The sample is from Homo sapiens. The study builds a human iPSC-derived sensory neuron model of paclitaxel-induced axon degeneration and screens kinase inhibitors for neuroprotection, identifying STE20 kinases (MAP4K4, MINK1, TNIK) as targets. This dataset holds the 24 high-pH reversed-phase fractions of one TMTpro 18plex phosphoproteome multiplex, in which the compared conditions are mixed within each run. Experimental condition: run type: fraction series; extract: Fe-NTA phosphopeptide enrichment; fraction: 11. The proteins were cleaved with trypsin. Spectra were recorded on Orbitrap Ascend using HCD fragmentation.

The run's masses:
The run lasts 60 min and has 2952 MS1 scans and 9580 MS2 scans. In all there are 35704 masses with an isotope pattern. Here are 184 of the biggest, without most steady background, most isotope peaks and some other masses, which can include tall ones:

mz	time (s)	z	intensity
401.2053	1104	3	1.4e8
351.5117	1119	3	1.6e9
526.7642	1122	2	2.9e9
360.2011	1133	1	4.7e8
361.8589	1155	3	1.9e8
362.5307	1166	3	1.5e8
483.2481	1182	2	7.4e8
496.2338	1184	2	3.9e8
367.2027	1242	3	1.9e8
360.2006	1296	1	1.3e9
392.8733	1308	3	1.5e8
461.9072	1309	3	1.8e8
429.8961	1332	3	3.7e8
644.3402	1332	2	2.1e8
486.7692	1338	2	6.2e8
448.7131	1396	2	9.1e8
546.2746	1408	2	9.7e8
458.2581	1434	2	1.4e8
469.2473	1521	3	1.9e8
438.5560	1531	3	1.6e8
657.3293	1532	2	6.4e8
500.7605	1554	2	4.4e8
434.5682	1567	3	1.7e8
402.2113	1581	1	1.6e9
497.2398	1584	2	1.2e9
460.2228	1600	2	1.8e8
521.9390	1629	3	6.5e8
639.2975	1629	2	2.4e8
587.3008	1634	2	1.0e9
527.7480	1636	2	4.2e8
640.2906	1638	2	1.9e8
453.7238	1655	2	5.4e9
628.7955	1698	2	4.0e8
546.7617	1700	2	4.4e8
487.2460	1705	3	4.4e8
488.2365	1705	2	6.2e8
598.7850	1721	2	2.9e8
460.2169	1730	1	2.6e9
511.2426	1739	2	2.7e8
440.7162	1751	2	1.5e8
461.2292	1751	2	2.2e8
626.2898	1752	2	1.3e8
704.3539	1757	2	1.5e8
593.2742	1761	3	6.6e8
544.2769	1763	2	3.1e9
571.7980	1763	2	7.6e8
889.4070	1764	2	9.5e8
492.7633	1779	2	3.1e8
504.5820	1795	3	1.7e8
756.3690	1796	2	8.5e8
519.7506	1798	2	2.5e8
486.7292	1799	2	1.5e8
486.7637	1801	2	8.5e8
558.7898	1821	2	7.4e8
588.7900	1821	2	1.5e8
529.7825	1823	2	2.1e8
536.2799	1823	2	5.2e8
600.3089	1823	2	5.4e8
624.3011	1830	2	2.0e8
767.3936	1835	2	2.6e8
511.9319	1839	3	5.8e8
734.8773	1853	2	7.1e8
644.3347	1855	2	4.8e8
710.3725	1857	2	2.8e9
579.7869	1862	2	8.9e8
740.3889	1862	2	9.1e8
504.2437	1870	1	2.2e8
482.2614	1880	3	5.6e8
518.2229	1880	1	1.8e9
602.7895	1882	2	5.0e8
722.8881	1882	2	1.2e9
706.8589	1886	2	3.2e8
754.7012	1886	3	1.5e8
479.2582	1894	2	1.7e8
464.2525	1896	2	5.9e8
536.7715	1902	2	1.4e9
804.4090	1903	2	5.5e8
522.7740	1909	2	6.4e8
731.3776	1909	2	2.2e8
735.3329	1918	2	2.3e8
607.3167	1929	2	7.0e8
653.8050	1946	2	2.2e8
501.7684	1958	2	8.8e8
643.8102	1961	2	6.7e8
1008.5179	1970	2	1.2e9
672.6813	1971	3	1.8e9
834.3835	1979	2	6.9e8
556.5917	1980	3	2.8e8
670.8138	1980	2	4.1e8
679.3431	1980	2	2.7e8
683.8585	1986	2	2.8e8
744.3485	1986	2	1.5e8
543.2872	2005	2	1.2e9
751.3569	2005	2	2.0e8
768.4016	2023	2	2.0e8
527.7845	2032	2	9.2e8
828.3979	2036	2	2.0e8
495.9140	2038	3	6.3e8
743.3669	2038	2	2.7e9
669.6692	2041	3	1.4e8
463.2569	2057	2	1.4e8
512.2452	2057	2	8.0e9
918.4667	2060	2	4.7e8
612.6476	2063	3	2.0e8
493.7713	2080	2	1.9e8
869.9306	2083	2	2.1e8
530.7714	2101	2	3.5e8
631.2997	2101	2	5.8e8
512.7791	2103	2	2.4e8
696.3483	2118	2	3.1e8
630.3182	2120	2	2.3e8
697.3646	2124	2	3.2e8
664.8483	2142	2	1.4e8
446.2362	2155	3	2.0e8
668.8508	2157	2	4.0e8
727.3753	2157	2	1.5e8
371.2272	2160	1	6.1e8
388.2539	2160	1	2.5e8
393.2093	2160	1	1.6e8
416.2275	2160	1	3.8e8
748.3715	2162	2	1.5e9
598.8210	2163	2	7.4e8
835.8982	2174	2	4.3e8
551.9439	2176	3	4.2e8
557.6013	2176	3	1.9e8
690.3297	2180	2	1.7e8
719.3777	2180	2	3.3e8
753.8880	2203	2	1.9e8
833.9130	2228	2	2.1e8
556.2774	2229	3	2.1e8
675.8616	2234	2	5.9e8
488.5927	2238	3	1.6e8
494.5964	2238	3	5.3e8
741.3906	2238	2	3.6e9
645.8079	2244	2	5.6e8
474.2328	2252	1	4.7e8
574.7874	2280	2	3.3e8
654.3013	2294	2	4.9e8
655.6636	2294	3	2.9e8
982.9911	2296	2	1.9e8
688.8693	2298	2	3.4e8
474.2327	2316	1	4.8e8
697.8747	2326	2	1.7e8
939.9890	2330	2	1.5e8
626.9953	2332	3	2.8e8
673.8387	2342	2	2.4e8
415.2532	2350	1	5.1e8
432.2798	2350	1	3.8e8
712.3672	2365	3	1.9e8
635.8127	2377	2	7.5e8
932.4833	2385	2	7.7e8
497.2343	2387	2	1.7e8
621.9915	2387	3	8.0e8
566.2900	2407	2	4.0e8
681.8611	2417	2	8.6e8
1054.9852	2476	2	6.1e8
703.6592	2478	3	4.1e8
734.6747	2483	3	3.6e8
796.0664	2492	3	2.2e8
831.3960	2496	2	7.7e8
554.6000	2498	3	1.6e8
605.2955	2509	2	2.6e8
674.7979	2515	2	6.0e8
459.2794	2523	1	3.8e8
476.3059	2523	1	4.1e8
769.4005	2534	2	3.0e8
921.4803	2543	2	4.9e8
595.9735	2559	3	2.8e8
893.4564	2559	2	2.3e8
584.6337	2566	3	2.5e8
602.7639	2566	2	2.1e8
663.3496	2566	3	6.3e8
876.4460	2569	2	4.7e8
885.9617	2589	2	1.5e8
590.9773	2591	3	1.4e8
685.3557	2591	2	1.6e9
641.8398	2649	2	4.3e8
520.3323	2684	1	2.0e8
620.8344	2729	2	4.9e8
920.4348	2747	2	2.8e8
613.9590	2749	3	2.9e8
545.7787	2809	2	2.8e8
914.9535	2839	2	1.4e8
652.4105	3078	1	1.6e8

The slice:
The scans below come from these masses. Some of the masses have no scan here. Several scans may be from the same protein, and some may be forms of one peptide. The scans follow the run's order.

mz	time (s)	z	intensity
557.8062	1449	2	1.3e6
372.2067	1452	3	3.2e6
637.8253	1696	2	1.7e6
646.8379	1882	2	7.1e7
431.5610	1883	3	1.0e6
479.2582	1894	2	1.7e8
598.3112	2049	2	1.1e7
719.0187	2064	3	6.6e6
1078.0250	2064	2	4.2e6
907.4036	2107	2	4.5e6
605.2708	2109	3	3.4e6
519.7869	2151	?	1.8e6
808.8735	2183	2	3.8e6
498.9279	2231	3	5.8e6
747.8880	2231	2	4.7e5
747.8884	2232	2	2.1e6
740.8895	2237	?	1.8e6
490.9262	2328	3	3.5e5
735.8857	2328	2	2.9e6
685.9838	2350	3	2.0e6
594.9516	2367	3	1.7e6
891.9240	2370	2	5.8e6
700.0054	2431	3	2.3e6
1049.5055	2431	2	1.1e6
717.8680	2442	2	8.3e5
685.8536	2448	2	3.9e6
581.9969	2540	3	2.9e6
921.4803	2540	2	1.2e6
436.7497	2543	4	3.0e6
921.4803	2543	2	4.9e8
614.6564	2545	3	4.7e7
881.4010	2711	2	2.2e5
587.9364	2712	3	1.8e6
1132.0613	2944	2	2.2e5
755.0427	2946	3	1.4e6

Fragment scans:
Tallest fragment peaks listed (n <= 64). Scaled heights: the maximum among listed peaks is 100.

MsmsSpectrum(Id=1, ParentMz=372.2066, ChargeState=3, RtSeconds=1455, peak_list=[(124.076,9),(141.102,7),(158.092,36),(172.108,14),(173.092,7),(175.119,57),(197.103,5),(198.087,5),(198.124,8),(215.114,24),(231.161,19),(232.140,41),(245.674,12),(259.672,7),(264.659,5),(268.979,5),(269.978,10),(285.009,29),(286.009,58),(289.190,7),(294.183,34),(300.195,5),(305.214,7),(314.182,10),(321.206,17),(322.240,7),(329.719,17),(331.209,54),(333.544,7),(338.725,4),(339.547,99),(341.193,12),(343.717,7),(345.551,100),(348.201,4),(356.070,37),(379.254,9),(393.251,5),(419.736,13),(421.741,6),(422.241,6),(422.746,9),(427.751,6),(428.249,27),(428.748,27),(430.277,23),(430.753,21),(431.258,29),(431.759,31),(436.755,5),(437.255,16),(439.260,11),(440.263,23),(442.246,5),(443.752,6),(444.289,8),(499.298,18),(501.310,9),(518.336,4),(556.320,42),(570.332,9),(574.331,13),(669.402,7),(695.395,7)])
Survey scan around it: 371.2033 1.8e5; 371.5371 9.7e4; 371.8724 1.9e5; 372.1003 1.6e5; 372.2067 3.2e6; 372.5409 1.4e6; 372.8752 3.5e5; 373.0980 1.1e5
Shortlist:
1. (+304.21)-RGS(+79.97)VVGR (confidence 99%)
Protein: Sorting nexin-33 (SNX33, Q8WV41)
Annotated peaks: 175.119 [y1], 232.140 [y2], 331.209 [y3], 430.277 [y4], 231.161 [b1²⁺], 518.336 [b2], 259.672 [b2²⁺], 158.092 [y1-NH3], 215.114 [y2-NH3], 314.182 [y3-NH3], 499.298 [y5-H3PO4], 556.320 [y6-H3PO4], 501.310 [b2-NH3], 294.183 [b3-H3PO4²⁺], 343.717 [b4-H3PO4²⁺], 393.251 [b5-H3PO4²⁺], 339.547 [prec-H3PO4³⁺], 305.214 [cleaved tag]

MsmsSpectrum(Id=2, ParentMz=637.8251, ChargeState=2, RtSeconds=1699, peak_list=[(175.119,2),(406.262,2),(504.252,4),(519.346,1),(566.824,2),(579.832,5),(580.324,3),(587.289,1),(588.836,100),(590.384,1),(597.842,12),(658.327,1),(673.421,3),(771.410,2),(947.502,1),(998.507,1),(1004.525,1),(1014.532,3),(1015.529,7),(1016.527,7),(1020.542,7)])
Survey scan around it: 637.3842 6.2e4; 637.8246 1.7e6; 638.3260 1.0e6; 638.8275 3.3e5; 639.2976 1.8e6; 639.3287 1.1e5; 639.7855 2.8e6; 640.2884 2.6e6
Shortlist:
1. (+304.21)-TIAT(+79.97)SQNR (confidence 85%)
2. (+304.21)-TIATS(+79.97)QNR (confidence 15%)
The fragments leave the site open.
Protein: Prohibitin-2 (PHB2, Q99623)
Annotated peaks for the leading candidate: 175.119 [y1], 504.252 [y4], 406.262 [b1], 519.346 [b2], 590.384 [b3], 587.289 [y5-H3PO4], 658.327 [y6-H3PO4], 673.421 [b4-H3PO4], 588.836 [prec-H3PO4²⁺]

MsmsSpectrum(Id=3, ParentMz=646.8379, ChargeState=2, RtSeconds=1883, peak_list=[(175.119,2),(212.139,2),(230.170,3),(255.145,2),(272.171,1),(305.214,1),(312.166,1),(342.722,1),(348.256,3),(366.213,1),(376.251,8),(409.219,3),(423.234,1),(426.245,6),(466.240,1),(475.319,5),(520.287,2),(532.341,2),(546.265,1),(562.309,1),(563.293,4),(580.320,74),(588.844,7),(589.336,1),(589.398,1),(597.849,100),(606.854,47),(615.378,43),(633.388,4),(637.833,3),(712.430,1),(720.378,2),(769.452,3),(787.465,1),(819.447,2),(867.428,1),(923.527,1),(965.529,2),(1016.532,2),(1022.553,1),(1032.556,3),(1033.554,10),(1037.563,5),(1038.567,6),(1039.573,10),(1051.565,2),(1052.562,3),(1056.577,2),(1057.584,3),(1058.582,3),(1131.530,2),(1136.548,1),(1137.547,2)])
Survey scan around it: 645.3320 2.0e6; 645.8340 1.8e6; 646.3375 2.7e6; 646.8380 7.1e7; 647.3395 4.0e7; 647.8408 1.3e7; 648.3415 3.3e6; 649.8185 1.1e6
Shortlist:
1. (+304.21)-AVGT(+79.97)PGPGPR (confidence 99%)
Protein: GRB2-associated and regulator of MAPK protein 2 (GAREM2, Q75VX8)
Annotated peaks: 175.119 [y1], 272.171 [y2], 426.245 [y4], 580.320 [y6], 376.251 [b1], 475.319 [b2], 532.341 [b3], 867.428 [b6], 255.145 [y2-NH3], 312.166 [y3-NH3], 409.219 [y4-NH3], 466.240 [y5-NH3], 563.293 [y6-NH3], 720.378 [y8-H3PO4], 819.447 [y9-H3PO4], 615.378 [b4-H3PO4], 712.430 [b5-H3PO4], 769.452 [b6-H3PO4], 923.527 [b8-H3PO4], 348.256 [a1], 597.849 [prec-H3PO4²⁺], 637.833 [prec-H2O²⁺], 305.214 [cleaved tag]

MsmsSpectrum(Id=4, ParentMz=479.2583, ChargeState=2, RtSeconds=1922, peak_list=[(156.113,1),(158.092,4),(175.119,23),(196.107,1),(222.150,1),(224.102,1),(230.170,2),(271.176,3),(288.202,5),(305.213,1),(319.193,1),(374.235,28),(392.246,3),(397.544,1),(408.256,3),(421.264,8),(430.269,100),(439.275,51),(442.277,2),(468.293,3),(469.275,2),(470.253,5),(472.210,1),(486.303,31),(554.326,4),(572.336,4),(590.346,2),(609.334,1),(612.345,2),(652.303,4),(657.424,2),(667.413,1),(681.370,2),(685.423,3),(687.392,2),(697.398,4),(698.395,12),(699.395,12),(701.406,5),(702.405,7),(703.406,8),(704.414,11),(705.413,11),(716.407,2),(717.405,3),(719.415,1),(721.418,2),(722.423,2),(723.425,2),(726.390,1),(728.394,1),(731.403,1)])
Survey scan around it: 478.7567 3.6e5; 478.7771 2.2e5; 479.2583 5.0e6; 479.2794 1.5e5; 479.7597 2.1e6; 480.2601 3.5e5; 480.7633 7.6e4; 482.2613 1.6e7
Shortlist: no confident match

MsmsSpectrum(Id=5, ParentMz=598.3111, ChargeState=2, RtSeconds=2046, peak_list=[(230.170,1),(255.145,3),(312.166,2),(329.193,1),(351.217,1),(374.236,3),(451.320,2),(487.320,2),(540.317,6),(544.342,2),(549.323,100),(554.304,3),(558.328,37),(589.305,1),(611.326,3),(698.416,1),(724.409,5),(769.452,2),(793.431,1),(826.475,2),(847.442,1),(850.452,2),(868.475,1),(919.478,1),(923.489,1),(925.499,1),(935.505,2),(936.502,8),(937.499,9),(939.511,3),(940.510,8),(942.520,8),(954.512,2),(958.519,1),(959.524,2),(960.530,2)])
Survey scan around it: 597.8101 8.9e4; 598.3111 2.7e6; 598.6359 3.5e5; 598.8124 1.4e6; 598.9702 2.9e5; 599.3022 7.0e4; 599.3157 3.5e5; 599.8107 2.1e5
Shortlist:
1. (+304.21)-S(+79.97)LGPGAGPR (confidence 99%)
Protein: Endonuclease III-like protein 1 (NTHL1, P78549)
Annotated peaks: 329.193 [y3], 554.304 [y6], 611.326 [y7], 724.409 [y8], 255.145 [y2-NH3], 312.166 [y3-NH3], 487.320 [b2-H3PO4], 544.342 [b3-H3PO4], 698.416 [b5-H3PO4], 769.452 [b6-H3PO4], 826.475 [b7-H3PO4], 549.323 [prec-H3PO4²⁺], 589.305 [prec-H2O²⁺]

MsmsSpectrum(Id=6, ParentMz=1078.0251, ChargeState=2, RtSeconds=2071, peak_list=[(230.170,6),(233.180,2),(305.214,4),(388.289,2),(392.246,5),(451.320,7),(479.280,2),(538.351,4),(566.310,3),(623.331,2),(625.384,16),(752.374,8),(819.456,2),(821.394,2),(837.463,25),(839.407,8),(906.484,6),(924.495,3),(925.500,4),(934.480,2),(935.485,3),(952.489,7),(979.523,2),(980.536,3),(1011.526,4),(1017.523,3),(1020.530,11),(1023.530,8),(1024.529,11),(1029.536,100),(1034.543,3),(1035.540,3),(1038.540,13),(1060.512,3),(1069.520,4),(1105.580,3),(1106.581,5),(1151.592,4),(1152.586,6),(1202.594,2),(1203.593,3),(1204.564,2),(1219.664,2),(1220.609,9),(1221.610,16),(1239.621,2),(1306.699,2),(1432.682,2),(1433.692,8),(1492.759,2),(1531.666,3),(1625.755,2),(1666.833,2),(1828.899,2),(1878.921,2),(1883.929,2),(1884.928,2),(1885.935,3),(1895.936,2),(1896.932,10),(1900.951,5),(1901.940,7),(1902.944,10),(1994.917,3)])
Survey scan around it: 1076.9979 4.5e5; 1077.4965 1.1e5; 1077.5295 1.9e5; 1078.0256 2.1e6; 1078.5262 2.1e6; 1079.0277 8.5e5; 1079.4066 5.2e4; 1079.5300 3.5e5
Shortlist:
1. (+304.21)-SSSGESLAQS(+79.97)PDSSK(+304.21) (confidence 99%)
Protein: Serine-rich coiled-coil domain-containing protein 2 (CCSER2, Q9H7U1)
Annotated peaks: 451.320 [y1], 538.351 [y2], 625.384 [y3], 837.463 [y5], 392.246 [b1], 479.280 [b2], 566.310 [b3], 623.331 [b4], 752.374 [b5], 839.407 [b6], 952.489 [b7], 1023.530 [b8], 1151.592 [b9], 819.456 [y5-H2O], 906.484 [y6-H3PO4], 1034.543 [y7-H3PO4], 1105.580 [y8-H3PO4], 821.394 [b6-H2O], 934.480 [b7-H2O], 1220.609 [b10-H3PO4], 1432.682 [b12-H3PO4], 924.495 [a7], 1069.520 [prec-NH3²⁺], 305.214 [cleaved tag], 1035.540 [y7-H3PO4 iso1], 1152.586 [b9 iso1]

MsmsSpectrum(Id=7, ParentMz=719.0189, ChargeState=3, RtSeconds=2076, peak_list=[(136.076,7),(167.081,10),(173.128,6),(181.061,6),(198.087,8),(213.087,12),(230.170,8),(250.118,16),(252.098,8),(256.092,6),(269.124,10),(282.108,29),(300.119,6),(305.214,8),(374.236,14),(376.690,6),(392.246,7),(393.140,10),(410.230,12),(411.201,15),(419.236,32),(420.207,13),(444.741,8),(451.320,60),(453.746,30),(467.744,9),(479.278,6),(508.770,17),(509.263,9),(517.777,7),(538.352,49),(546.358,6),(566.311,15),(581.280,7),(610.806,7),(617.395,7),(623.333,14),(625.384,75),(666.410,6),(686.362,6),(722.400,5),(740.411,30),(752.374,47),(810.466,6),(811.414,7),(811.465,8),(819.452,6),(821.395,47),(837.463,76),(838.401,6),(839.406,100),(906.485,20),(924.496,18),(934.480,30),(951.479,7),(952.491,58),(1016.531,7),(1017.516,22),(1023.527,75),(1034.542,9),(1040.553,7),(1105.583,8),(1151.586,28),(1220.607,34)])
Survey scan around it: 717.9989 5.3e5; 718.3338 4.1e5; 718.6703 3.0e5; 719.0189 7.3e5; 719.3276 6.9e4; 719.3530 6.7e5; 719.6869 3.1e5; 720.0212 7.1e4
The same neutral mass as scan 6, at another charge and at about the same time. Shared peaks include scan 6's b6, b7, b8, b9, y1, y2, y3 and y5.
Shortlist:
1. (+304.21)-SSSGESLAQS(+79.97)PDSSK(+304.21) (confidence 99%)
Protein: Serine-rich coiled-coil domain-containing protein 2 (CCSER2, Q9H7U1)
Annotated peaks: 451.320 [y1], 538.352 [y2], 625.384 [y3], 740.411 [y4], 837.463 [y5], 419.236 [y5²⁺], 392.246 [b1], 479.278 [b2], 566.311 [b3], 623.333 [b4], 752.374 [b5], 839.406 [b6], 952.491 [b7], 1023.527 [b8], 1151.586 [b9], 722.400 [y4-H2O], 819.452 [y5-H2O], 410.230 [y5-H2O²⁺], 906.485 [y6-H3PO4], 453.746 [y6-H3PO4²⁺], 1034.542 [y7-H3PO4], 517.777 [y7-H3PO4²⁺], 1105.583 [y8-H3PO4], 821.395 [b6-H2O], 934.480 [b7-H2O], 1220.607 [b10-H3PO4], 811.414 [a6], 924.496 [a7], 686.362 [prec-H3PO4³⁺], 213.087 [int PD], 282.108 [int PDS-H2O], 300.119 [int PDS], 305.214 [cleaved tag]

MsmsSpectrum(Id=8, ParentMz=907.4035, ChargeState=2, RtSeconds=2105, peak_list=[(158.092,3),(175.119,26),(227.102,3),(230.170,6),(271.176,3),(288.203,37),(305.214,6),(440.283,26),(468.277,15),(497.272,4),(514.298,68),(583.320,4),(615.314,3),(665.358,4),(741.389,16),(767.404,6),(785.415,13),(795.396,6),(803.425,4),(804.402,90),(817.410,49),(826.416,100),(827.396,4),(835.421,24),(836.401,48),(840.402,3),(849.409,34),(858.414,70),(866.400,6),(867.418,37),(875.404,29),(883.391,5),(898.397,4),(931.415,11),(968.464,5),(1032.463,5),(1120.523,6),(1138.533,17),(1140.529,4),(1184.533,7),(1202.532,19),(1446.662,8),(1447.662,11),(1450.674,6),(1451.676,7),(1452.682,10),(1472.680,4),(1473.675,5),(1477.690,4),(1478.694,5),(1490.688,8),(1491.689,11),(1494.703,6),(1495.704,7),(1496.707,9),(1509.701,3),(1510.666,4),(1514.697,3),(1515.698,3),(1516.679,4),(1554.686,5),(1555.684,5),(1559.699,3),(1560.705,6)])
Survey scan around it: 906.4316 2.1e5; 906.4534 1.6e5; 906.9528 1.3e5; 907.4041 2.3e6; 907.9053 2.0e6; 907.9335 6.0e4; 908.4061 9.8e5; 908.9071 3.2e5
Shortlist:
1. (+304.21)-YM(+15.99)NSDTTS(+79.97)PELR (confidence 98%)
Protein: Paired amphipathic helix protein Sin3a (SIN3A, Q96ST3)
Annotated peaks: 175.119 [y1], 288.203 [y2], 514.298 [y4], 883.391 [y7], 468.277 [b1], 615.314 [b2], 931.415 [b5], 1032.463 [b6], 158.092 [y1-NH3], 271.176 [y2-NH3], 497.272 [y4-NH3], 583.320 [y5-H3PO4], 785.415 [y7-H3PO4], 665.358 [b3-CH4SO], 867.418 [b5-CH4SO], 968.464 [b6-CH4SO], 1202.532 [b8-H3PO4], 440.283 [a1], 858.414 [prec-H3PO4²⁺], 875.404 [prec-CH4SO²⁺], 898.397 [prec-H2O²⁺], 305.214 [cleaved tag]

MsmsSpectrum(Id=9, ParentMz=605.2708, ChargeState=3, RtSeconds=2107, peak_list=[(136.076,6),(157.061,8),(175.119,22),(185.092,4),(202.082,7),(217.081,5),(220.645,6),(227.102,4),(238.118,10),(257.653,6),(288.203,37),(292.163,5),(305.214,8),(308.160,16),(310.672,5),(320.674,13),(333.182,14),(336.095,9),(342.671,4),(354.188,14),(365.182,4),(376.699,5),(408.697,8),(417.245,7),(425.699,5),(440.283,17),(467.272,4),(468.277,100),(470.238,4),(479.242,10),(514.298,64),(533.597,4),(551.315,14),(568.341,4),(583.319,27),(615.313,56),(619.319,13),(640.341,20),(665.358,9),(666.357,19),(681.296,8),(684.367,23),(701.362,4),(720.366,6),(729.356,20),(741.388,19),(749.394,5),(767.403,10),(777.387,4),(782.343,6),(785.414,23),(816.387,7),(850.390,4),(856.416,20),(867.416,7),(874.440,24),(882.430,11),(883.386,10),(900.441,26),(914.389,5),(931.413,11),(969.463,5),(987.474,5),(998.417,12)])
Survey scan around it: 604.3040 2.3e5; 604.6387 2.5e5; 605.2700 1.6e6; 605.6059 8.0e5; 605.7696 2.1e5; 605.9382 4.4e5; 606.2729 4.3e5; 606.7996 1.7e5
The same neutral mass as scan 8, in a different charge state and at about the same time. Recurring here: scan 8's b1, b2, b5, y1, y2, y4 and y7.
Shortlist:
1. (+304.21)-YM(+15.99)NSDTTS(+79.97)PELR (confidence 99%)
Protein: Paired amphipathic helix protein Sin3a (SIN3A, Q96ST3)
Annotated peaks: 175.119 [y1], 288.203 [y2], 417.245 [y3], 514.298 [y4], 257.653 [y4²⁺], 681.296 [y5], 782.343 [y6], 883.386 [y7], 998.417 [y8], 468.277 [b1], 615.313 [b2], 729.356 [b3], 816.387 [b4], 931.413 [b5], 583.319 [y5-H3PO4], 292.163 [y5-H3PO4²⁺], 684.367 [y6-H3PO4], 785.414 [y7-H3PO4], 900.441 [y8-H3PO4], 987.474 [y9-H3PO4], 551.315 [b2-CH4SO], 665.358 [b3-CH4SO], 867.416 [b5-CH4SO], 914.389 [b5-NH3], 440.283 [a1], 701.362 [a3], 202.082 [int NS], 217.081 [int DT], 227.102 [int PE], 136.076 [imm(Y)], 305.214 [cleaved tag]

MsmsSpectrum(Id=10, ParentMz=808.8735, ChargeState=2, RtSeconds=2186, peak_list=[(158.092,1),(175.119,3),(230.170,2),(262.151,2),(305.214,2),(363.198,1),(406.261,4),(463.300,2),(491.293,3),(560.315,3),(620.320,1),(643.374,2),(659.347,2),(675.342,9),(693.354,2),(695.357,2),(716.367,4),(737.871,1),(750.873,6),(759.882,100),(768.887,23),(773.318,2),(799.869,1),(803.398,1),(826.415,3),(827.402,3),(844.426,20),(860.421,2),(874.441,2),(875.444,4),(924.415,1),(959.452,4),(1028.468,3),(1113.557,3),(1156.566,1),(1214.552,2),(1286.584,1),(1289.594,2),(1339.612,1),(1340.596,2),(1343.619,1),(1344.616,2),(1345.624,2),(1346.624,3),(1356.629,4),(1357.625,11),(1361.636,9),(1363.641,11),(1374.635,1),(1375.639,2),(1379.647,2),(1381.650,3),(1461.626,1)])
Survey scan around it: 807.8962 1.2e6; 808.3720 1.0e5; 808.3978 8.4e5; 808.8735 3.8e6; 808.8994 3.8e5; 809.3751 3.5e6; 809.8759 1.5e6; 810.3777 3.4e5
Shortlist:
1. (+304.21)-WS(+79.97)DQGPAQTSR (confidence 99%)
Protein: 182 kDa tankyrase-1-binding protein (TNKS1BP1, Q9C0C2)
Annotated peaks: 175.119 [y1], 262.151 [y2], 363.198 [y3], 659.347 [y6], 716.367 [y7], 844.426 [y8], 959.452 [y9], 491.293 [b1], 773.318 [b3], 158.092 [y1-NH3], 826.415 [y8-H2O], 827.402 [y8-NH3], 1028.468 [y10-H3PO4], 560.315 [b2-H3PO4], 675.342 [b3-H3PO4], 803.398 [b4-H3PO4], 860.421 [b5-H3PO4], 1156.566 [b8-H3PO4], 463.300 [a1], 759.882 [prec-H3PO4²⁺], 799.869 [prec-H2O²⁺], 305.214 [cleaved tag]

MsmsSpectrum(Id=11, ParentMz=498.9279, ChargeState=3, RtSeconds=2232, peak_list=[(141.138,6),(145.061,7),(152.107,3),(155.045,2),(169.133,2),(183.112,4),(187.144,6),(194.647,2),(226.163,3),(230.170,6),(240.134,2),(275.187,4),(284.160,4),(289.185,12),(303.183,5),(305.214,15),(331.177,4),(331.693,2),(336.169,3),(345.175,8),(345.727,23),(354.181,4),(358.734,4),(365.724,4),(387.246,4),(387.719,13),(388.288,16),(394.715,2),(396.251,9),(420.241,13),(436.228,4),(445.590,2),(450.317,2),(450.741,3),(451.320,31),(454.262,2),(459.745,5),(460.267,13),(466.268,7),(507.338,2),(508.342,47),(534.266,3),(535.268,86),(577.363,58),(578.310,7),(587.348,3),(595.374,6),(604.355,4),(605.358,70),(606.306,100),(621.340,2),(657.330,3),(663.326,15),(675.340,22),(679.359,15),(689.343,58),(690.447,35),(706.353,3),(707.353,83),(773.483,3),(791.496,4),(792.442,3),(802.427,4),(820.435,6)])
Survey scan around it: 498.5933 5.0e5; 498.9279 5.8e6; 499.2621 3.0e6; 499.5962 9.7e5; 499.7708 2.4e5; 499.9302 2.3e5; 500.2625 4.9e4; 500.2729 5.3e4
Shortlist:
1. (+304.21)-DDATLS(+79.97)GK(+304.21) (confidence 99%)
Protein: 28 kDa heat- and acid-stable phosphoprotein (PDAP1, Q13442)
Annotated peaks: 451.320 [y1], 226.163 [y1²⁺], 508.342 [y2], 675.340 [y3], 394.715 [y4²⁺], 420.241 [b1], 535.268 [b2], 606.306 [b3], 707.353 [b4], 820.435 [b5], 577.363 [y3-H3PO4], 657.330 [y3-H2O], 289.185 [y3-H3PO4²⁺], 690.447 [y4-H3PO4], 345.727 [y4-H3PO4²⁺], 791.496 [y5-H3PO4], 396.251 [y5-H3PO4²⁺], 689.343 [b4-H2O], 802.427 [b5-H2O], 578.310 [a3], 679.359 [a4], 792.442 [a5], 466.268 [prec-H3PO4³⁺], 305.214 [cleaved tag]

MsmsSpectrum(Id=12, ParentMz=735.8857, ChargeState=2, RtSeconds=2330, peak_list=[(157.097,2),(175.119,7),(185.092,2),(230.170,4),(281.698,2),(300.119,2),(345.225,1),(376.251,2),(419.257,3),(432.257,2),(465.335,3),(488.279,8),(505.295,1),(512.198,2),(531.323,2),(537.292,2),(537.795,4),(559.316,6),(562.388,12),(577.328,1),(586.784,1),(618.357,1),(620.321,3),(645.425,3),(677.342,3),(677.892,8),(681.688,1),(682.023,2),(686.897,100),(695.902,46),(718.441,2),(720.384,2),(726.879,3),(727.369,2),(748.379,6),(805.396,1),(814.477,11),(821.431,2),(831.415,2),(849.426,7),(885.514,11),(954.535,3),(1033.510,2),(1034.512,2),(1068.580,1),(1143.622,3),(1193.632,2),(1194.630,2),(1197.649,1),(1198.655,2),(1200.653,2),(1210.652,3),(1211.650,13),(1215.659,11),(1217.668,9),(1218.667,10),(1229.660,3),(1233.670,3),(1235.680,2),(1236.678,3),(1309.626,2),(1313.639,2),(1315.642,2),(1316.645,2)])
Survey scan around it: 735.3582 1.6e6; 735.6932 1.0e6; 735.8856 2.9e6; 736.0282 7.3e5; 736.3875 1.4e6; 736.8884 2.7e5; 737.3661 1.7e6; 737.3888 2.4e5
Shortlist:
1. (+304.21)-NS(+79.97)APVSVSAVR (confidence 99%)
Protein: Rho GTPase-activating protein 31 (ARHGAP31, Q2M1Z3)
Annotated peaks: 175.119 [y1], 345.225 [y3], 432.257 [y4], 531.323 [y5], 618.357 [y6], 814.477 [y8], 885.514 [y9], 419.257 [b1], 954.535 [y10-H3PO4], 488.279 [b2-H3PO4], 559.316 [b3-H3PO4], 686.897 [prec-H3PO4²⁺], 726.879 [prec-H2O²⁺], 727.369 [prec-NH3²⁺]

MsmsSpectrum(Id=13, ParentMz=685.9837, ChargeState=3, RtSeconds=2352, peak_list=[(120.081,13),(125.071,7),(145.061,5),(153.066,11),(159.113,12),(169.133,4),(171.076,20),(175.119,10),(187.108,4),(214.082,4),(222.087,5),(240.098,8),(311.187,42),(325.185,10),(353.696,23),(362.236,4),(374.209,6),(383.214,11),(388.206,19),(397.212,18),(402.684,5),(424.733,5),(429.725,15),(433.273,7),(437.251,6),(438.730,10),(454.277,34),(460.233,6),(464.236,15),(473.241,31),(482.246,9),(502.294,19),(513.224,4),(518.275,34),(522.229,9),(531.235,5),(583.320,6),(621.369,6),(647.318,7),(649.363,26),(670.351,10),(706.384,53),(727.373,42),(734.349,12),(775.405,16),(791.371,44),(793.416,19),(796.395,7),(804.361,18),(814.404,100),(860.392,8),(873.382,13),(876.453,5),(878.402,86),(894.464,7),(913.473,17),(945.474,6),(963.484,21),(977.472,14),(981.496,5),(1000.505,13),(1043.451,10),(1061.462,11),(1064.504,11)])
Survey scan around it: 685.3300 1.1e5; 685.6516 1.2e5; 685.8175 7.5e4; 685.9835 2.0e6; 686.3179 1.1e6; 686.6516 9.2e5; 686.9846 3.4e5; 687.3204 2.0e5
Shortlist:
1. (+304.21)-GAS(+79.97)FGSTSVSGSEPVM(+15.99)R (confidence 99%)
Protein: Stonin-2 (STON2, Q8WXE9)
Annotated peaks: 175.119 [y1], 518.275 [y4], 647.318 [y5], 734.349 [y6], 791.371 [y7], 878.402 [y8], 977.472 [y9], 1064.504 [y10], 362.236 [b1], 433.273 [b2], 804.361 [b5], 153.066 [y2-NH3²⁺], 454.277 [y4-CH4SO], 583.320 [y5-CH4SO], 670.351 [y6-CH4SO], 727.373 [y7-CH4SO], 814.404 [y8-CH4SO], 860.392 [y8-H2O], 913.473 [y9-CH4SO], 1000.505 [y10-CH4SO], 502.294 [b3-H3PO4], 649.363 [b4-H3PO4], 706.384 [b5-H3PO4], 793.416 [b6-H3PO4], 873.382 [b6-H2O], 894.464 [b7-H3PO4], 981.496 [b8-H3PO4], 1061.462 [b8-H2O], 145.061 [int GS], 159.113 [int SV-CO], 187.108 [int SV], 120.081 [imm(F)]

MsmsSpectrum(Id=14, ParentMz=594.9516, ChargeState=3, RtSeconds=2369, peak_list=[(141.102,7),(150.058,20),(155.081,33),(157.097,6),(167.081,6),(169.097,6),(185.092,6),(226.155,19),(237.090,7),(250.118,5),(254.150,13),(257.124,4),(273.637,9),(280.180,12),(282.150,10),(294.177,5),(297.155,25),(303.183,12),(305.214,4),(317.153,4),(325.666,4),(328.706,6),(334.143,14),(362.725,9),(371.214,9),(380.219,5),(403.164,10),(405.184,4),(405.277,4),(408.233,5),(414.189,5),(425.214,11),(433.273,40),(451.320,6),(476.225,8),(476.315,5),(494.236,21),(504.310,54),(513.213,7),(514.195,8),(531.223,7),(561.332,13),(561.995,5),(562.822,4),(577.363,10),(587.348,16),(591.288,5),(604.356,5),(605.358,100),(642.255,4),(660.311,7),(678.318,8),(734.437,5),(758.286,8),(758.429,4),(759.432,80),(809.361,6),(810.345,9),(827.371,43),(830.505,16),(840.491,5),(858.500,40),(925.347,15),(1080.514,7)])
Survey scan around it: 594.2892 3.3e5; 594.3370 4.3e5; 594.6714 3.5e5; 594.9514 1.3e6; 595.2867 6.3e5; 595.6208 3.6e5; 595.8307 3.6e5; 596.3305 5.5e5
Shortlist:
1. (+304.21)-QATPGVPAQQS(+79.97)PSM (confidence 99%)
Protein: Lysine-specific histone demethylase 1A (KDM1A, O60341)
Annotated peaks: 150.058 [y1], 237.090 [y2], 334.143 [y3], 925.347 [y8], 433.273 [b1], 504.310 [b2], 605.358 [b3], 759.432 [b5], 858.500 [b6], 403.164 [y4-H3PO4], 531.223 [y5-H3PO4], 827.371 [y8-H3PO4], 1080.514 [y11-H3PO4], 587.348 [b3-H2O], 840.491 [b6-H2O], 405.277 [a1], 476.315 [a2], 577.363 [a3], 830.505 [a6], 141.102 [int PA-CO], 155.081 [int PG], 157.097 [int GV], 167.081 [int PS-H2O], 169.097 [int PA], 185.092 [int PS], 254.150 [int PGV], 257.124 [int QQ], 297.155 [int PAQ], 425.214 [int PAQQ], 305.214 [cleaved tag]

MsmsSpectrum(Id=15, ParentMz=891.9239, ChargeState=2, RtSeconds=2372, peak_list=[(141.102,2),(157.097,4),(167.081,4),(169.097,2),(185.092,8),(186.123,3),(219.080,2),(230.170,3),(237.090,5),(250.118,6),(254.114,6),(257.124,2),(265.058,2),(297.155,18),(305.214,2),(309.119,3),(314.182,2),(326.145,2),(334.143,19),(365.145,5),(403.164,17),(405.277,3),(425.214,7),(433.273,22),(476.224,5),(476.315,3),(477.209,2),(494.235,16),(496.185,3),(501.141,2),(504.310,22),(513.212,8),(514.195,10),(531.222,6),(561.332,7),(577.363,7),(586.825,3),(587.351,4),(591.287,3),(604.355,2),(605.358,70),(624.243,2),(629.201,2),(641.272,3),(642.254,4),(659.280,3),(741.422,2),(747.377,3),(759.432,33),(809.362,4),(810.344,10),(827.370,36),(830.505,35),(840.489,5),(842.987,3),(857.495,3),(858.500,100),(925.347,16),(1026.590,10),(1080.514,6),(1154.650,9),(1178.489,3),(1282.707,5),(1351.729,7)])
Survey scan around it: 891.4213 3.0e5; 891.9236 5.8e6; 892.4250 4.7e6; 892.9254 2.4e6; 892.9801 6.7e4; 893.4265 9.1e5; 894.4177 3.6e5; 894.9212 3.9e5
The same neutral mass as scan 14, at another charge and at about the same time. Shared peaks include scan 14's b1, b2, b3, b5, b6, y2, y3 and y8.
Shortlist:
1. (+304.21)-QATPGVPAQQS(+79.97)PSM (confidence 99%)
Protein: Lysine-specific histone demethylase 1A (KDM1A, O60341)
Annotated peaks: 237.090 [y2], 334.143 [y3], 501.141 [y4], 629.201 [y5], 925.347 [y8], 1178.489 [y11], 433.273 [b1], 504.310 [b2], 605.358 [b3], 759.432 [b5], 858.500 [b6], 1026.590 [b8], 1154.650 [b9], 1282.707 [b10], 219.080 [y2-H2O], 403.164 [y4-H3PO4], 531.222 [y5-H3PO4], 659.280 [y6-H3PO4], 827.370 [y8-H3PO4], 1080.514 [y11-H3PO4], 587.351 [b3-H2O], 741.422 [b5-H2O], 840.489 [b6-H2O], 1351.729 [b11-H3PO4], 405.277 [a1], 476.315 [a2], 577.363 [a3], 830.505 [a6], 141.102 [int PA-CO], 157.097 [int GV], 167.081 [int PS-H2O], 169.097 [int PA], 185.092 [int PS], 257.124 [int QQ], 265.058 [int S(+79.97)P], 297.155 [int PAQ], 425.214 [int PAQQ], 305.214 [cleaved tag]

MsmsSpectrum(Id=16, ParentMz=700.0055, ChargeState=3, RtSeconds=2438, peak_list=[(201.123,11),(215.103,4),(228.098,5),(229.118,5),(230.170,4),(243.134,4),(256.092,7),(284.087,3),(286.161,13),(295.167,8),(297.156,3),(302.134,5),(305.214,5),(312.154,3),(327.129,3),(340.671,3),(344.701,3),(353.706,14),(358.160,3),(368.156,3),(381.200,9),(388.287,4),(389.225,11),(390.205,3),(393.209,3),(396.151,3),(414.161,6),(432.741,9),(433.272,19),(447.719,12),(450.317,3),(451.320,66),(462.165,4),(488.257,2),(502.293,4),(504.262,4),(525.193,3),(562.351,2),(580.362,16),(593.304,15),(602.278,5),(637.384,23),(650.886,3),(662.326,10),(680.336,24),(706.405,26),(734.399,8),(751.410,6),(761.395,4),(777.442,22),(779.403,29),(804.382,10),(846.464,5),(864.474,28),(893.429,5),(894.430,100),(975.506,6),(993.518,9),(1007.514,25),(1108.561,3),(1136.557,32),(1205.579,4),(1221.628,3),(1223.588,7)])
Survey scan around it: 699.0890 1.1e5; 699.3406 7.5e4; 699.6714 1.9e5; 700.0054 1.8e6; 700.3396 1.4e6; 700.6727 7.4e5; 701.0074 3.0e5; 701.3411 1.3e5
Shortlist:
1. (+304.21)-QC(+57.02)SVDLESAS(+79.97)GEK(+304.21) (confidence 99%)
Protein: Tenascin (TNC, P24821)
Annotated peaks: 451.320 [y1], 580.362 [y2], 637.384 [y3], 804.382 [y4], 433.272 [b1], 593.304 [b2], 680.336 [b3], 779.403 [b4], 894.430 [b5], 1007.514 [b6], 1136.557 [b7], 1223.588 [b8], 562.351 [y2-H2O], 706.405 [y4-H3PO4], 353.706 [y4-H3PO4²⁺], 777.442 [y5-H3PO4], 389.225 [y5-H3PO4²⁺], 864.474 [y6-H3PO4], 432.741 [y6-H3PO4²⁺], 993.518 [y7-H3PO4], 1221.628 [y9-H3PO4], 662.326 [b3-H2O], 761.395 [b4-H2O], 1205.579 [b8-H2O], 751.410 [a4], 1108.561 [a7], 201.123 [int DL-CO], 215.103 [int VD], 229.118 [int DL], 243.134 [int LE], 302.134 [int SVD], 358.160 [int DLE], 462.165 [int C(+57.02)SVD], 305.214 [cleaved tag]

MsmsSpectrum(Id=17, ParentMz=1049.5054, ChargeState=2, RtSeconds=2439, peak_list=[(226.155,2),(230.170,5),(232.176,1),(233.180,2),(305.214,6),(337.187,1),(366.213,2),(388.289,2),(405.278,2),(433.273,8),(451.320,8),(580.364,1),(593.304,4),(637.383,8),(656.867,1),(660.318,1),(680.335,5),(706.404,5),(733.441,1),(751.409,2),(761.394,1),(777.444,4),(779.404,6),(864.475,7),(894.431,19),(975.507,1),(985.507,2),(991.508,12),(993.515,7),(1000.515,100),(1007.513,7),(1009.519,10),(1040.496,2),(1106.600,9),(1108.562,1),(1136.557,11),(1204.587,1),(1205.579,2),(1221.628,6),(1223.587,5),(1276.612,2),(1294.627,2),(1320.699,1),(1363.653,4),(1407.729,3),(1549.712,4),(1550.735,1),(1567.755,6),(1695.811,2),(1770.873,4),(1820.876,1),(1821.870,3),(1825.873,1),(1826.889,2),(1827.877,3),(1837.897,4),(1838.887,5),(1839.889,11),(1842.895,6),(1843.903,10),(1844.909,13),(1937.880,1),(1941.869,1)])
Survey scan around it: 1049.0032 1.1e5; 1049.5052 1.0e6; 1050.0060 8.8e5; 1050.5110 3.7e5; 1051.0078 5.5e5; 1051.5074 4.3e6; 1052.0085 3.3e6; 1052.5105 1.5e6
The same neutral mass as scan 16, in a different charge state and at about the same time. The peaks in common include scan 16's b4, b5, b6, b7, b8, y1, y2 and y3.
Shortlist:
1. (+304.21)-QC(+57.02)SVDLESAS(+79.97)GEK(+304.21) (confidence 99%)
Protein: Tenascin (TNC, P24821)
Annotated peaks: 451.320 [y1], 580.364 [y2], 637.383 [y3], 1204.587 [y8], 433.273 [b1], 593.304 [b2], 680.335 [b3], 779.404 [b4], 894.431 [b5], 1007.513 [b6], 1136.557 [b7], 1223.587 [b8], 1294.627 [b9], 706.404 [y4-H3PO4], 777.444 [y5-H3PO4], 864.475 [y6-H3PO4], 993.515 [y7-H3PO4], 1106.600 [y8-H3PO4], 1221.628 [y9-H3PO4], 1320.699 [y10-H3PO4], 1407.729 [y11-H3PO4], 1567.755 [y12-H3PO4], 761.394 [b4-H2O], 1205.579 [b8-H2O], 1276.612 [b9-H2O], 1363.653 [b10-H3PO4], 1549.712 [b12-H3PO4], 405.278 [a1], 751.409 [a4], 1108.562 [a7], 1000.515 [prec-H3PO4²⁺], 1040.496 [prec-H2O²⁺], 305.214 [cleaved tag]

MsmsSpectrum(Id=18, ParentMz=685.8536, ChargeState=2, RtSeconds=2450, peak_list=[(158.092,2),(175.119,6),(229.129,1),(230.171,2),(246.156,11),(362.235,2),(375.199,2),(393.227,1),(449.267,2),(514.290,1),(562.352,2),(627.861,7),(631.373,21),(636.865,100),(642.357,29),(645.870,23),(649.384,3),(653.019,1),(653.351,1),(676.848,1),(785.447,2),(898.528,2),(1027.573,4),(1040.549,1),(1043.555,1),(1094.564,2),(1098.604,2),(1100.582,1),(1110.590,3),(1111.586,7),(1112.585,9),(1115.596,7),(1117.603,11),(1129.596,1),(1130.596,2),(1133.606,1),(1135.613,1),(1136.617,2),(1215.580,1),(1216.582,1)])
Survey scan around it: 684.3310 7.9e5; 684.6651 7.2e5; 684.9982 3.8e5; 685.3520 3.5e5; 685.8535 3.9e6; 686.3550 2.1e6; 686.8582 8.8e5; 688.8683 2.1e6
Shortlist:
1. (+304.21)-GSLS(+79.97)PGLEAR (confidence 99%)
Protein: 182 kDa tankyrase-1-binding protein (TNKS1BP1, Q9C0C2)
Annotated peaks: 175.119 [y1], 246.156 [y2], 375.199 [y3], 642.357 [y6], 362.235 [b1], 449.267 [b2], 562.352 [b3], 158.092 [y1-NH3], 229.129 [y2-NH3], 631.373 [b4-H3PO4], 785.447 [b6-H3PO4], 898.528 [b7-H3PO4], 1027.573 [b8-H3PO4], 1098.604 [b9-H3PO4], 636.865 [prec-H3PO4²⁺], 676.848 [prec-H2O²⁺]

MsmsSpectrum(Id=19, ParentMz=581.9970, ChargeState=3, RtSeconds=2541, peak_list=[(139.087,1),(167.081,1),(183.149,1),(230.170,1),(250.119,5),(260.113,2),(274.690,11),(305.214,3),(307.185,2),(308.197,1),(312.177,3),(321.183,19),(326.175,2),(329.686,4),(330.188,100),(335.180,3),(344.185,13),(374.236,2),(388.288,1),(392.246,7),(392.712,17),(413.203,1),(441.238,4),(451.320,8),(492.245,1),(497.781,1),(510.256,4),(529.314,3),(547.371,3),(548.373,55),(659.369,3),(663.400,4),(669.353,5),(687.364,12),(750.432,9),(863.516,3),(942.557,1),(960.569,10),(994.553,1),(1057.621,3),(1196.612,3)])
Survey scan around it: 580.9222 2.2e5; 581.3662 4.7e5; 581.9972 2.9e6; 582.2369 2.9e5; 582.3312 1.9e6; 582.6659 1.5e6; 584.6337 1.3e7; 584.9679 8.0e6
Shortlist:
1. (+304.21)-SES(-18.01)PPPLSDPK(+304.21) (confidence 80%)
2. (+304.21)-S(-18.01)ESPPPLSDPK(+304.21) (confidence 5%)
The fragments leave the site open.
Protein: Bromodomain-containing protein 3 (BRD3, Q15059)
Annotated peaks for the leading candidate: 451.320 [y1], 548.373 [y2], 274.690 [y2²⁺], 663.400 [y3], 750.432 [y4], 863.516 [y5], 960.569 [y6], 1057.621 [y7], 529.314 [y7²⁺], 392.246 [b1], 687.364 [b4], 994.553 [b7], 1196.612 [b9], 942.557 [y6-H2O], 669.353 [b4-H2O], 659.369 [a4], 139.087 [int S(-18.01)P-CO], 167.081 [int S(-18.01)P], 308.197 [int PPL], 413.203 [int PLSD], 510.256 [int PPLSD], 305.214 [cleaved tag]

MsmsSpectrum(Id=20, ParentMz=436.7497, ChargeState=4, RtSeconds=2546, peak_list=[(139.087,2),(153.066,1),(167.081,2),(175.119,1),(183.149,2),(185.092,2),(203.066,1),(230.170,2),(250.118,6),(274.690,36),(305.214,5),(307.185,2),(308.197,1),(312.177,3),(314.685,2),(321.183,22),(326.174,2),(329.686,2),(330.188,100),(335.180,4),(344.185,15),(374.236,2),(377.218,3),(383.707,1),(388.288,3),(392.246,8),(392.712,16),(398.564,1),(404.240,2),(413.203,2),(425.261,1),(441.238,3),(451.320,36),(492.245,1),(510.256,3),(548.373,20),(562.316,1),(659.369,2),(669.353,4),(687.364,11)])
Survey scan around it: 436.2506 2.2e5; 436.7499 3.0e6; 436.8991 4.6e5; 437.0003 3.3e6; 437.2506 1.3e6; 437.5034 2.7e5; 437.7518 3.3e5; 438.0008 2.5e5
Shortlist:
1. (+304.21)-SES(-18.01)PPPLSDPK(+304.21) (confidence 35%)
Protein: Bromodomain-containing protein 3 (BRD3, Q15059), if the peptide is right
Annotated peaks: 451.320 [y1], 548.373 [y2], 274.690 [y2²⁺], 392.246 [b1], 687.364 [b4], 669.353 [b4-H2O], 562.316 [a3], 659.369 [a4], 308.197 [int PPL], 413.203 [int PLSD], 510.256 [int PPLSD], 305.214 [cleaved tag]

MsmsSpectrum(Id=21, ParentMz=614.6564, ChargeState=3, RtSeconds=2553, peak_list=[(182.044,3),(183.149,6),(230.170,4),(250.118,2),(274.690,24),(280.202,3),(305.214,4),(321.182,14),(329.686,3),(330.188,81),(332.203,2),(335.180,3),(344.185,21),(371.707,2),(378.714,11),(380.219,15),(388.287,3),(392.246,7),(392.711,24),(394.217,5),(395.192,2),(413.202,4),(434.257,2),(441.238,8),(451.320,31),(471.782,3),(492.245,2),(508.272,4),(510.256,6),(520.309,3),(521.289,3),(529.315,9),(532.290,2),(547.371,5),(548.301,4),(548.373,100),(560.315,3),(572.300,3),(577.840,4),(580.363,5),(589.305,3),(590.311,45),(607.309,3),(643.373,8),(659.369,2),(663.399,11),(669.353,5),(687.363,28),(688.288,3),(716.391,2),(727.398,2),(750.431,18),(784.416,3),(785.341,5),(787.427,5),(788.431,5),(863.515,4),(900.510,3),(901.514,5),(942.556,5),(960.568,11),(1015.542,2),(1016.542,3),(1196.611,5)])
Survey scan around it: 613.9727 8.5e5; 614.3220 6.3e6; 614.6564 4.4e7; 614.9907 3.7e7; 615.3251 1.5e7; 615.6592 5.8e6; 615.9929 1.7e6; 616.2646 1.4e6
Shortlist:
1. (+304.21)-SES(+79.97)PPPLSDPK(+304.21) (confidence 99%)
Protein: Bromodomain-containing protein 3 (BRD3, Q15059)
Annotated peaks: 451.320 [y1], 548.373 [y2], 274.690 [y2²⁺], 663.399 [y3], 332.203 [y3²⁺], 750.431 [y4], 863.515 [y5], 960.568 [y6], 529.315 [y7²⁺], 577.840 [y8²⁺], 392.246 [b1], 521.289 [b2], 688.288 [b3], 785.341 [b4], 942.556 [y6-H2O], 471.782 [y6-H2O²⁺], 520.309 [y7-H2O²⁺], 590.311 [b3-H3PO4], 687.363 [b4-H3PO4], 784.416 [b5-H3PO4], 1196.611 [b9-H3PO4], 413.202 [int PLSD], 510.256 [int PPLSD], 607.309 [int PPPLSD], 305.214 [cleaved tag]

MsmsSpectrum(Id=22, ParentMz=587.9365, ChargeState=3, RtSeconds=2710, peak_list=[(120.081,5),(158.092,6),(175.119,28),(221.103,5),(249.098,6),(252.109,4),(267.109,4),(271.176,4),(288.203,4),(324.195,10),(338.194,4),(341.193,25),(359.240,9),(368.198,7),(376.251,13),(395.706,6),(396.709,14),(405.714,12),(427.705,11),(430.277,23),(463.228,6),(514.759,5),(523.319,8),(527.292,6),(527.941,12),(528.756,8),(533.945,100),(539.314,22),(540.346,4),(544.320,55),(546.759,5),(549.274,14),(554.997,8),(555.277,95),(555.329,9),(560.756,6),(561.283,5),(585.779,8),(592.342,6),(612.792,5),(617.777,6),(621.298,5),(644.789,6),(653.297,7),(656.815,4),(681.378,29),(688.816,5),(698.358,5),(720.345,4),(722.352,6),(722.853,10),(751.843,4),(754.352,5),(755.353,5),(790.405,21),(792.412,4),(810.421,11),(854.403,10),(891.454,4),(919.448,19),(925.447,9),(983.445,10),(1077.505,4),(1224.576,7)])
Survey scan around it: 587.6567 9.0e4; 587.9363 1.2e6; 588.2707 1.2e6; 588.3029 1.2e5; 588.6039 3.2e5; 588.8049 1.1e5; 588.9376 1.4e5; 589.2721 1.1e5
Shortlist:
1. (+304.21)-AFS(+79.97)M(+15.99)DEHNAALR (confidence 99%)
Protein: G-protein coupled receptor family C group 5 member B (GPRC5B, Q9NZH0)
Annotated peaks: 175.119 [y1], 288.203 [y2], 359.240 [y3], 430.277 [y4], 544.320 [y5], 681.378 [y6], 341.193 [y6²⁺], 810.421 [y7], 405.714 [y7²⁺], 925.447 [y8], 463.228 [y8²⁺], 376.251 [b1], 523.319 [b2], 158.092 [y1-NH3], 271.176 [y2-NH3], 527.292 [y5-NH3], 792.412 [y7-H2O], 396.709 [y7-H2O²⁺], 644.789 [y11-H3PO4²⁺], 592.342 [b3-H3PO4], 854.403 [b5-H3PO4], 983.445 [b6-H3PO4], 560.756 [b7-H3PO4²⁺], 617.777 [b8-H3PO4²⁺], 653.297 [b9-H3PO4²⁺], 688.816 [b10-H3PO4²⁺], 555.277 [prec-H3PO4³⁺], 249.098 [int EH-H2O], 252.109 [int HN], 267.109 [int EH], 120.081 [imm(F)]

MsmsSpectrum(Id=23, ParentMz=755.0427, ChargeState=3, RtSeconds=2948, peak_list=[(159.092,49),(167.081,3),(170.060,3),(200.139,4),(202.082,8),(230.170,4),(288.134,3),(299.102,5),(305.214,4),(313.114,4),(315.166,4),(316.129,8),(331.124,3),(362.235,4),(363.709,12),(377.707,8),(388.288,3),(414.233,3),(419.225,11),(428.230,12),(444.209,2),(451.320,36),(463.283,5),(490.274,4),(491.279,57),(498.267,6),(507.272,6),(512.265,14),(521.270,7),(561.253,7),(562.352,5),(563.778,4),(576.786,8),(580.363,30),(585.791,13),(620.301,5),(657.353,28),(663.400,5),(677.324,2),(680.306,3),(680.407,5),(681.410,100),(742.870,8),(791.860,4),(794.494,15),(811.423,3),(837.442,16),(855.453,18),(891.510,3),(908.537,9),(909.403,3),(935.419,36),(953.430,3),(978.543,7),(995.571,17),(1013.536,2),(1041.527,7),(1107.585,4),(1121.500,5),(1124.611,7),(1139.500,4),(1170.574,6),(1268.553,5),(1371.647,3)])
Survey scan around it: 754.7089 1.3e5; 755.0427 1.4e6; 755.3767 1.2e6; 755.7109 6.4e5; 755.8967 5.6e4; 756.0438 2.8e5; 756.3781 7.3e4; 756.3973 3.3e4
Shortlist:
1. (+304.21)-GEPS(+79.97)PTWESNITEK(+304.21) (confidence 99%)
Protein: Histone-lysine N-methyltransferase SETD5 (SETD5, Q9C0A6)
Annotated peaks: 451.320 [y1], 580.363 [y2], 681.410 [y3], 794.494 [y4], 908.537 [y5], 995.571 [y6], 1124.611 [y7], 362.235 [b1], 491.279 [b2], 953.430 [b6], 1139.500 [b7], 1268.553 [b8], 562.352 [y2-H2O], 663.400 [y3-H2O], 891.510 [y5-NH3], 978.543 [y6-NH3], 1107.585 [y7-NH3], 657.353 [b4-H3PO4], 855.453 [b6-H3PO4], 935.419 [b6-H2O], 1041.527 [b7-H3PO4], 1121.500 [b7-H2O], 1170.574 [b8-H3PO4], 1371.647 [b10-H3PO4], 463.283 [a2], 202.082 [int SN], 288.134 [int TW], 313.114 [int ESN-H2O], 315.166 [int SNI], 316.129 [int WE], 331.124 [int ESN], 444.209 [int ESNI], 159.092 [imm(W)], 305.214 [cleaved tag]

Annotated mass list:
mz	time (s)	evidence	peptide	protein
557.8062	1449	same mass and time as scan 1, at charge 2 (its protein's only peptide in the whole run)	(+304.21)-RGS(+79.97)VVGR	SNX33 (rests on one peptide)
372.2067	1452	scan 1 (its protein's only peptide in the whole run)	(+304.21)-RGS(+79.97)VVGR	SNX33 (rests on one peptide)
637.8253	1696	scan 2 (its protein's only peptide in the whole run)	(+304.21)-TIAT(+79.97)SQNR (site uncertain)	PHB2 (rests on one peptide)
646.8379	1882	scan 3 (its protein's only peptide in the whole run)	(+304.21)-AVGT(+79.97)PGPGPR	GAREM2 (rests on one peptide)
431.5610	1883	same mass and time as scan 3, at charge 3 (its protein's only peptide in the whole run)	(+304.21)-AVGT(+79.97)PGPGPR	GAREM2 (rests on one peptide)
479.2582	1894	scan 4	unknown	-
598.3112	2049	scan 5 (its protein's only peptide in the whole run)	(+304.21)-S(+79.97)LGPGAGPR	NTHL1 (rests on one peptide)
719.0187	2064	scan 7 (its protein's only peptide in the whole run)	(+304.21)-SSSGESLAQS(+79.97)PDSSK(+304.21)	CCSER2 (rests on one peptide)
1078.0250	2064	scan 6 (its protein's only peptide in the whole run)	(+304.21)-SSSGESLAQS(+79.97)PDSSK(+304.21)	CCSER2 (rests on one peptide)
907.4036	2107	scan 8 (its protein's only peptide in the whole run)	(+304.21)-YM(+15.99)NSDTTS(+79.97)PELR	SIN3A (rests on one peptide)
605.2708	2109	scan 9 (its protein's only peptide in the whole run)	(+304.21)-YM(+15.99)NSDTTS(+79.97)PELR	SIN3A (rests on one peptide)
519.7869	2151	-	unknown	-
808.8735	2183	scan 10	(+304.21)-WS(+79.97)DQGPAQTSR	TNKS1BP1
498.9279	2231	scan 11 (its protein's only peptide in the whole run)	(+304.21)-DDATLS(+79.97)GK(+304.21)	PDAP1 (rests on one peptide)
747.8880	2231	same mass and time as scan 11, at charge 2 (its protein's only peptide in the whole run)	(+304.21)-DDATLS(+79.97)GK(+304.21)	PDAP1 (rests on one peptide)
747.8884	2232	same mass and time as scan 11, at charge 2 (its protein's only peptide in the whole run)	(+304.21)-DDATLS(+79.97)GK(+304.21)	PDAP1 (rests on one peptide)
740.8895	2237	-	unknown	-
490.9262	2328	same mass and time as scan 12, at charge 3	(+304.21)-NS(+79.97)APVSVSAVR	ARHGAP31
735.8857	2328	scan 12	(+304.21)-NS(+79.97)APVSVSAVR	ARHGAP31
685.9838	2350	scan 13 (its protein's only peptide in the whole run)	(+304.21)-GAS(+79.97)FGSTSVSGSEPVM(+15.99)R	STON2 (rests on one peptide)
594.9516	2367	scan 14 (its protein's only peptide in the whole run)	(+304.21)-QATPGVPAQQS(+79.97)PSM	KDM1A (rests on one peptide)
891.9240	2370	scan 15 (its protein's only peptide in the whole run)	(+304.21)-QATPGVPAQQS(+79.97)PSM	KDM1A (rests on one peptide)
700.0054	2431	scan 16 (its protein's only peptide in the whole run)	(+304.21)-QC(+57.02)SVDLESAS(+79.97)GEK(+304.21)	TNC (rests on one peptide)
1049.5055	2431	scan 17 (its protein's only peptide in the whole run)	(+304.21)-QC(+57.02)SVDLESAS(+79.97)GEK(+304.21)	TNC (rests on one peptide)
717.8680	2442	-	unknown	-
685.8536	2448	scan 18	(+304.21)-GSLS(+79.97)PGLEAR	TNKS1BP1
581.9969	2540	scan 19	(+304.21)-SES(-18.01)PPPLSDPK(+304.21) (site uncertain)	BRD3
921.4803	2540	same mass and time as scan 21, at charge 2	(+304.21)-SES(+79.97)PPPLSDPK(+304.21)	BRD3
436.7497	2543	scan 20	(+304.21)-SES(-18.01)PPPLSDPK(+304.21) (only a guess)	BRD3, if the peptide is right
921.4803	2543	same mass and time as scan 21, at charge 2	(+304.21)-SES(+79.97)PPPLSDPK(+304.21)	BRD3
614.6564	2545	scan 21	(+304.21)-SES(+79.97)PPPLSDPK(+304.21)	BRD3
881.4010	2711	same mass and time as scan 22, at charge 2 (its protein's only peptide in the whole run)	(+304.21)-AFS(+79.97)M(+15.99)DEHNAALR	GPRC5B (rests on one peptide)
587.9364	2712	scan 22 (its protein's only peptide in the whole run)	(+304.21)-AFS(+79.97)M(+15.99)DEHNAALR	GPRC5B (rests on one peptide)
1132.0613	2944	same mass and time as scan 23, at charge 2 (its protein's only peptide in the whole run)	(+304.21)-GEPS(+79.97)PTWESNITEK(+304.21)	SETD5 (rests on one peptide)
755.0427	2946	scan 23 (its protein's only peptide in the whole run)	(+304.21)-GEPS(+79.97)PTWESNITEK(+304.21)	SETD5 (rests on one peptide)

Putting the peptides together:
- Scans 10 and 18: 2 peptides of 182 kDa tankyrase-1-binding protein (TNKS1BP1, Q9C0C2). These scans cover residues 1382-1391 and 1532-1542 of its 1729 residues.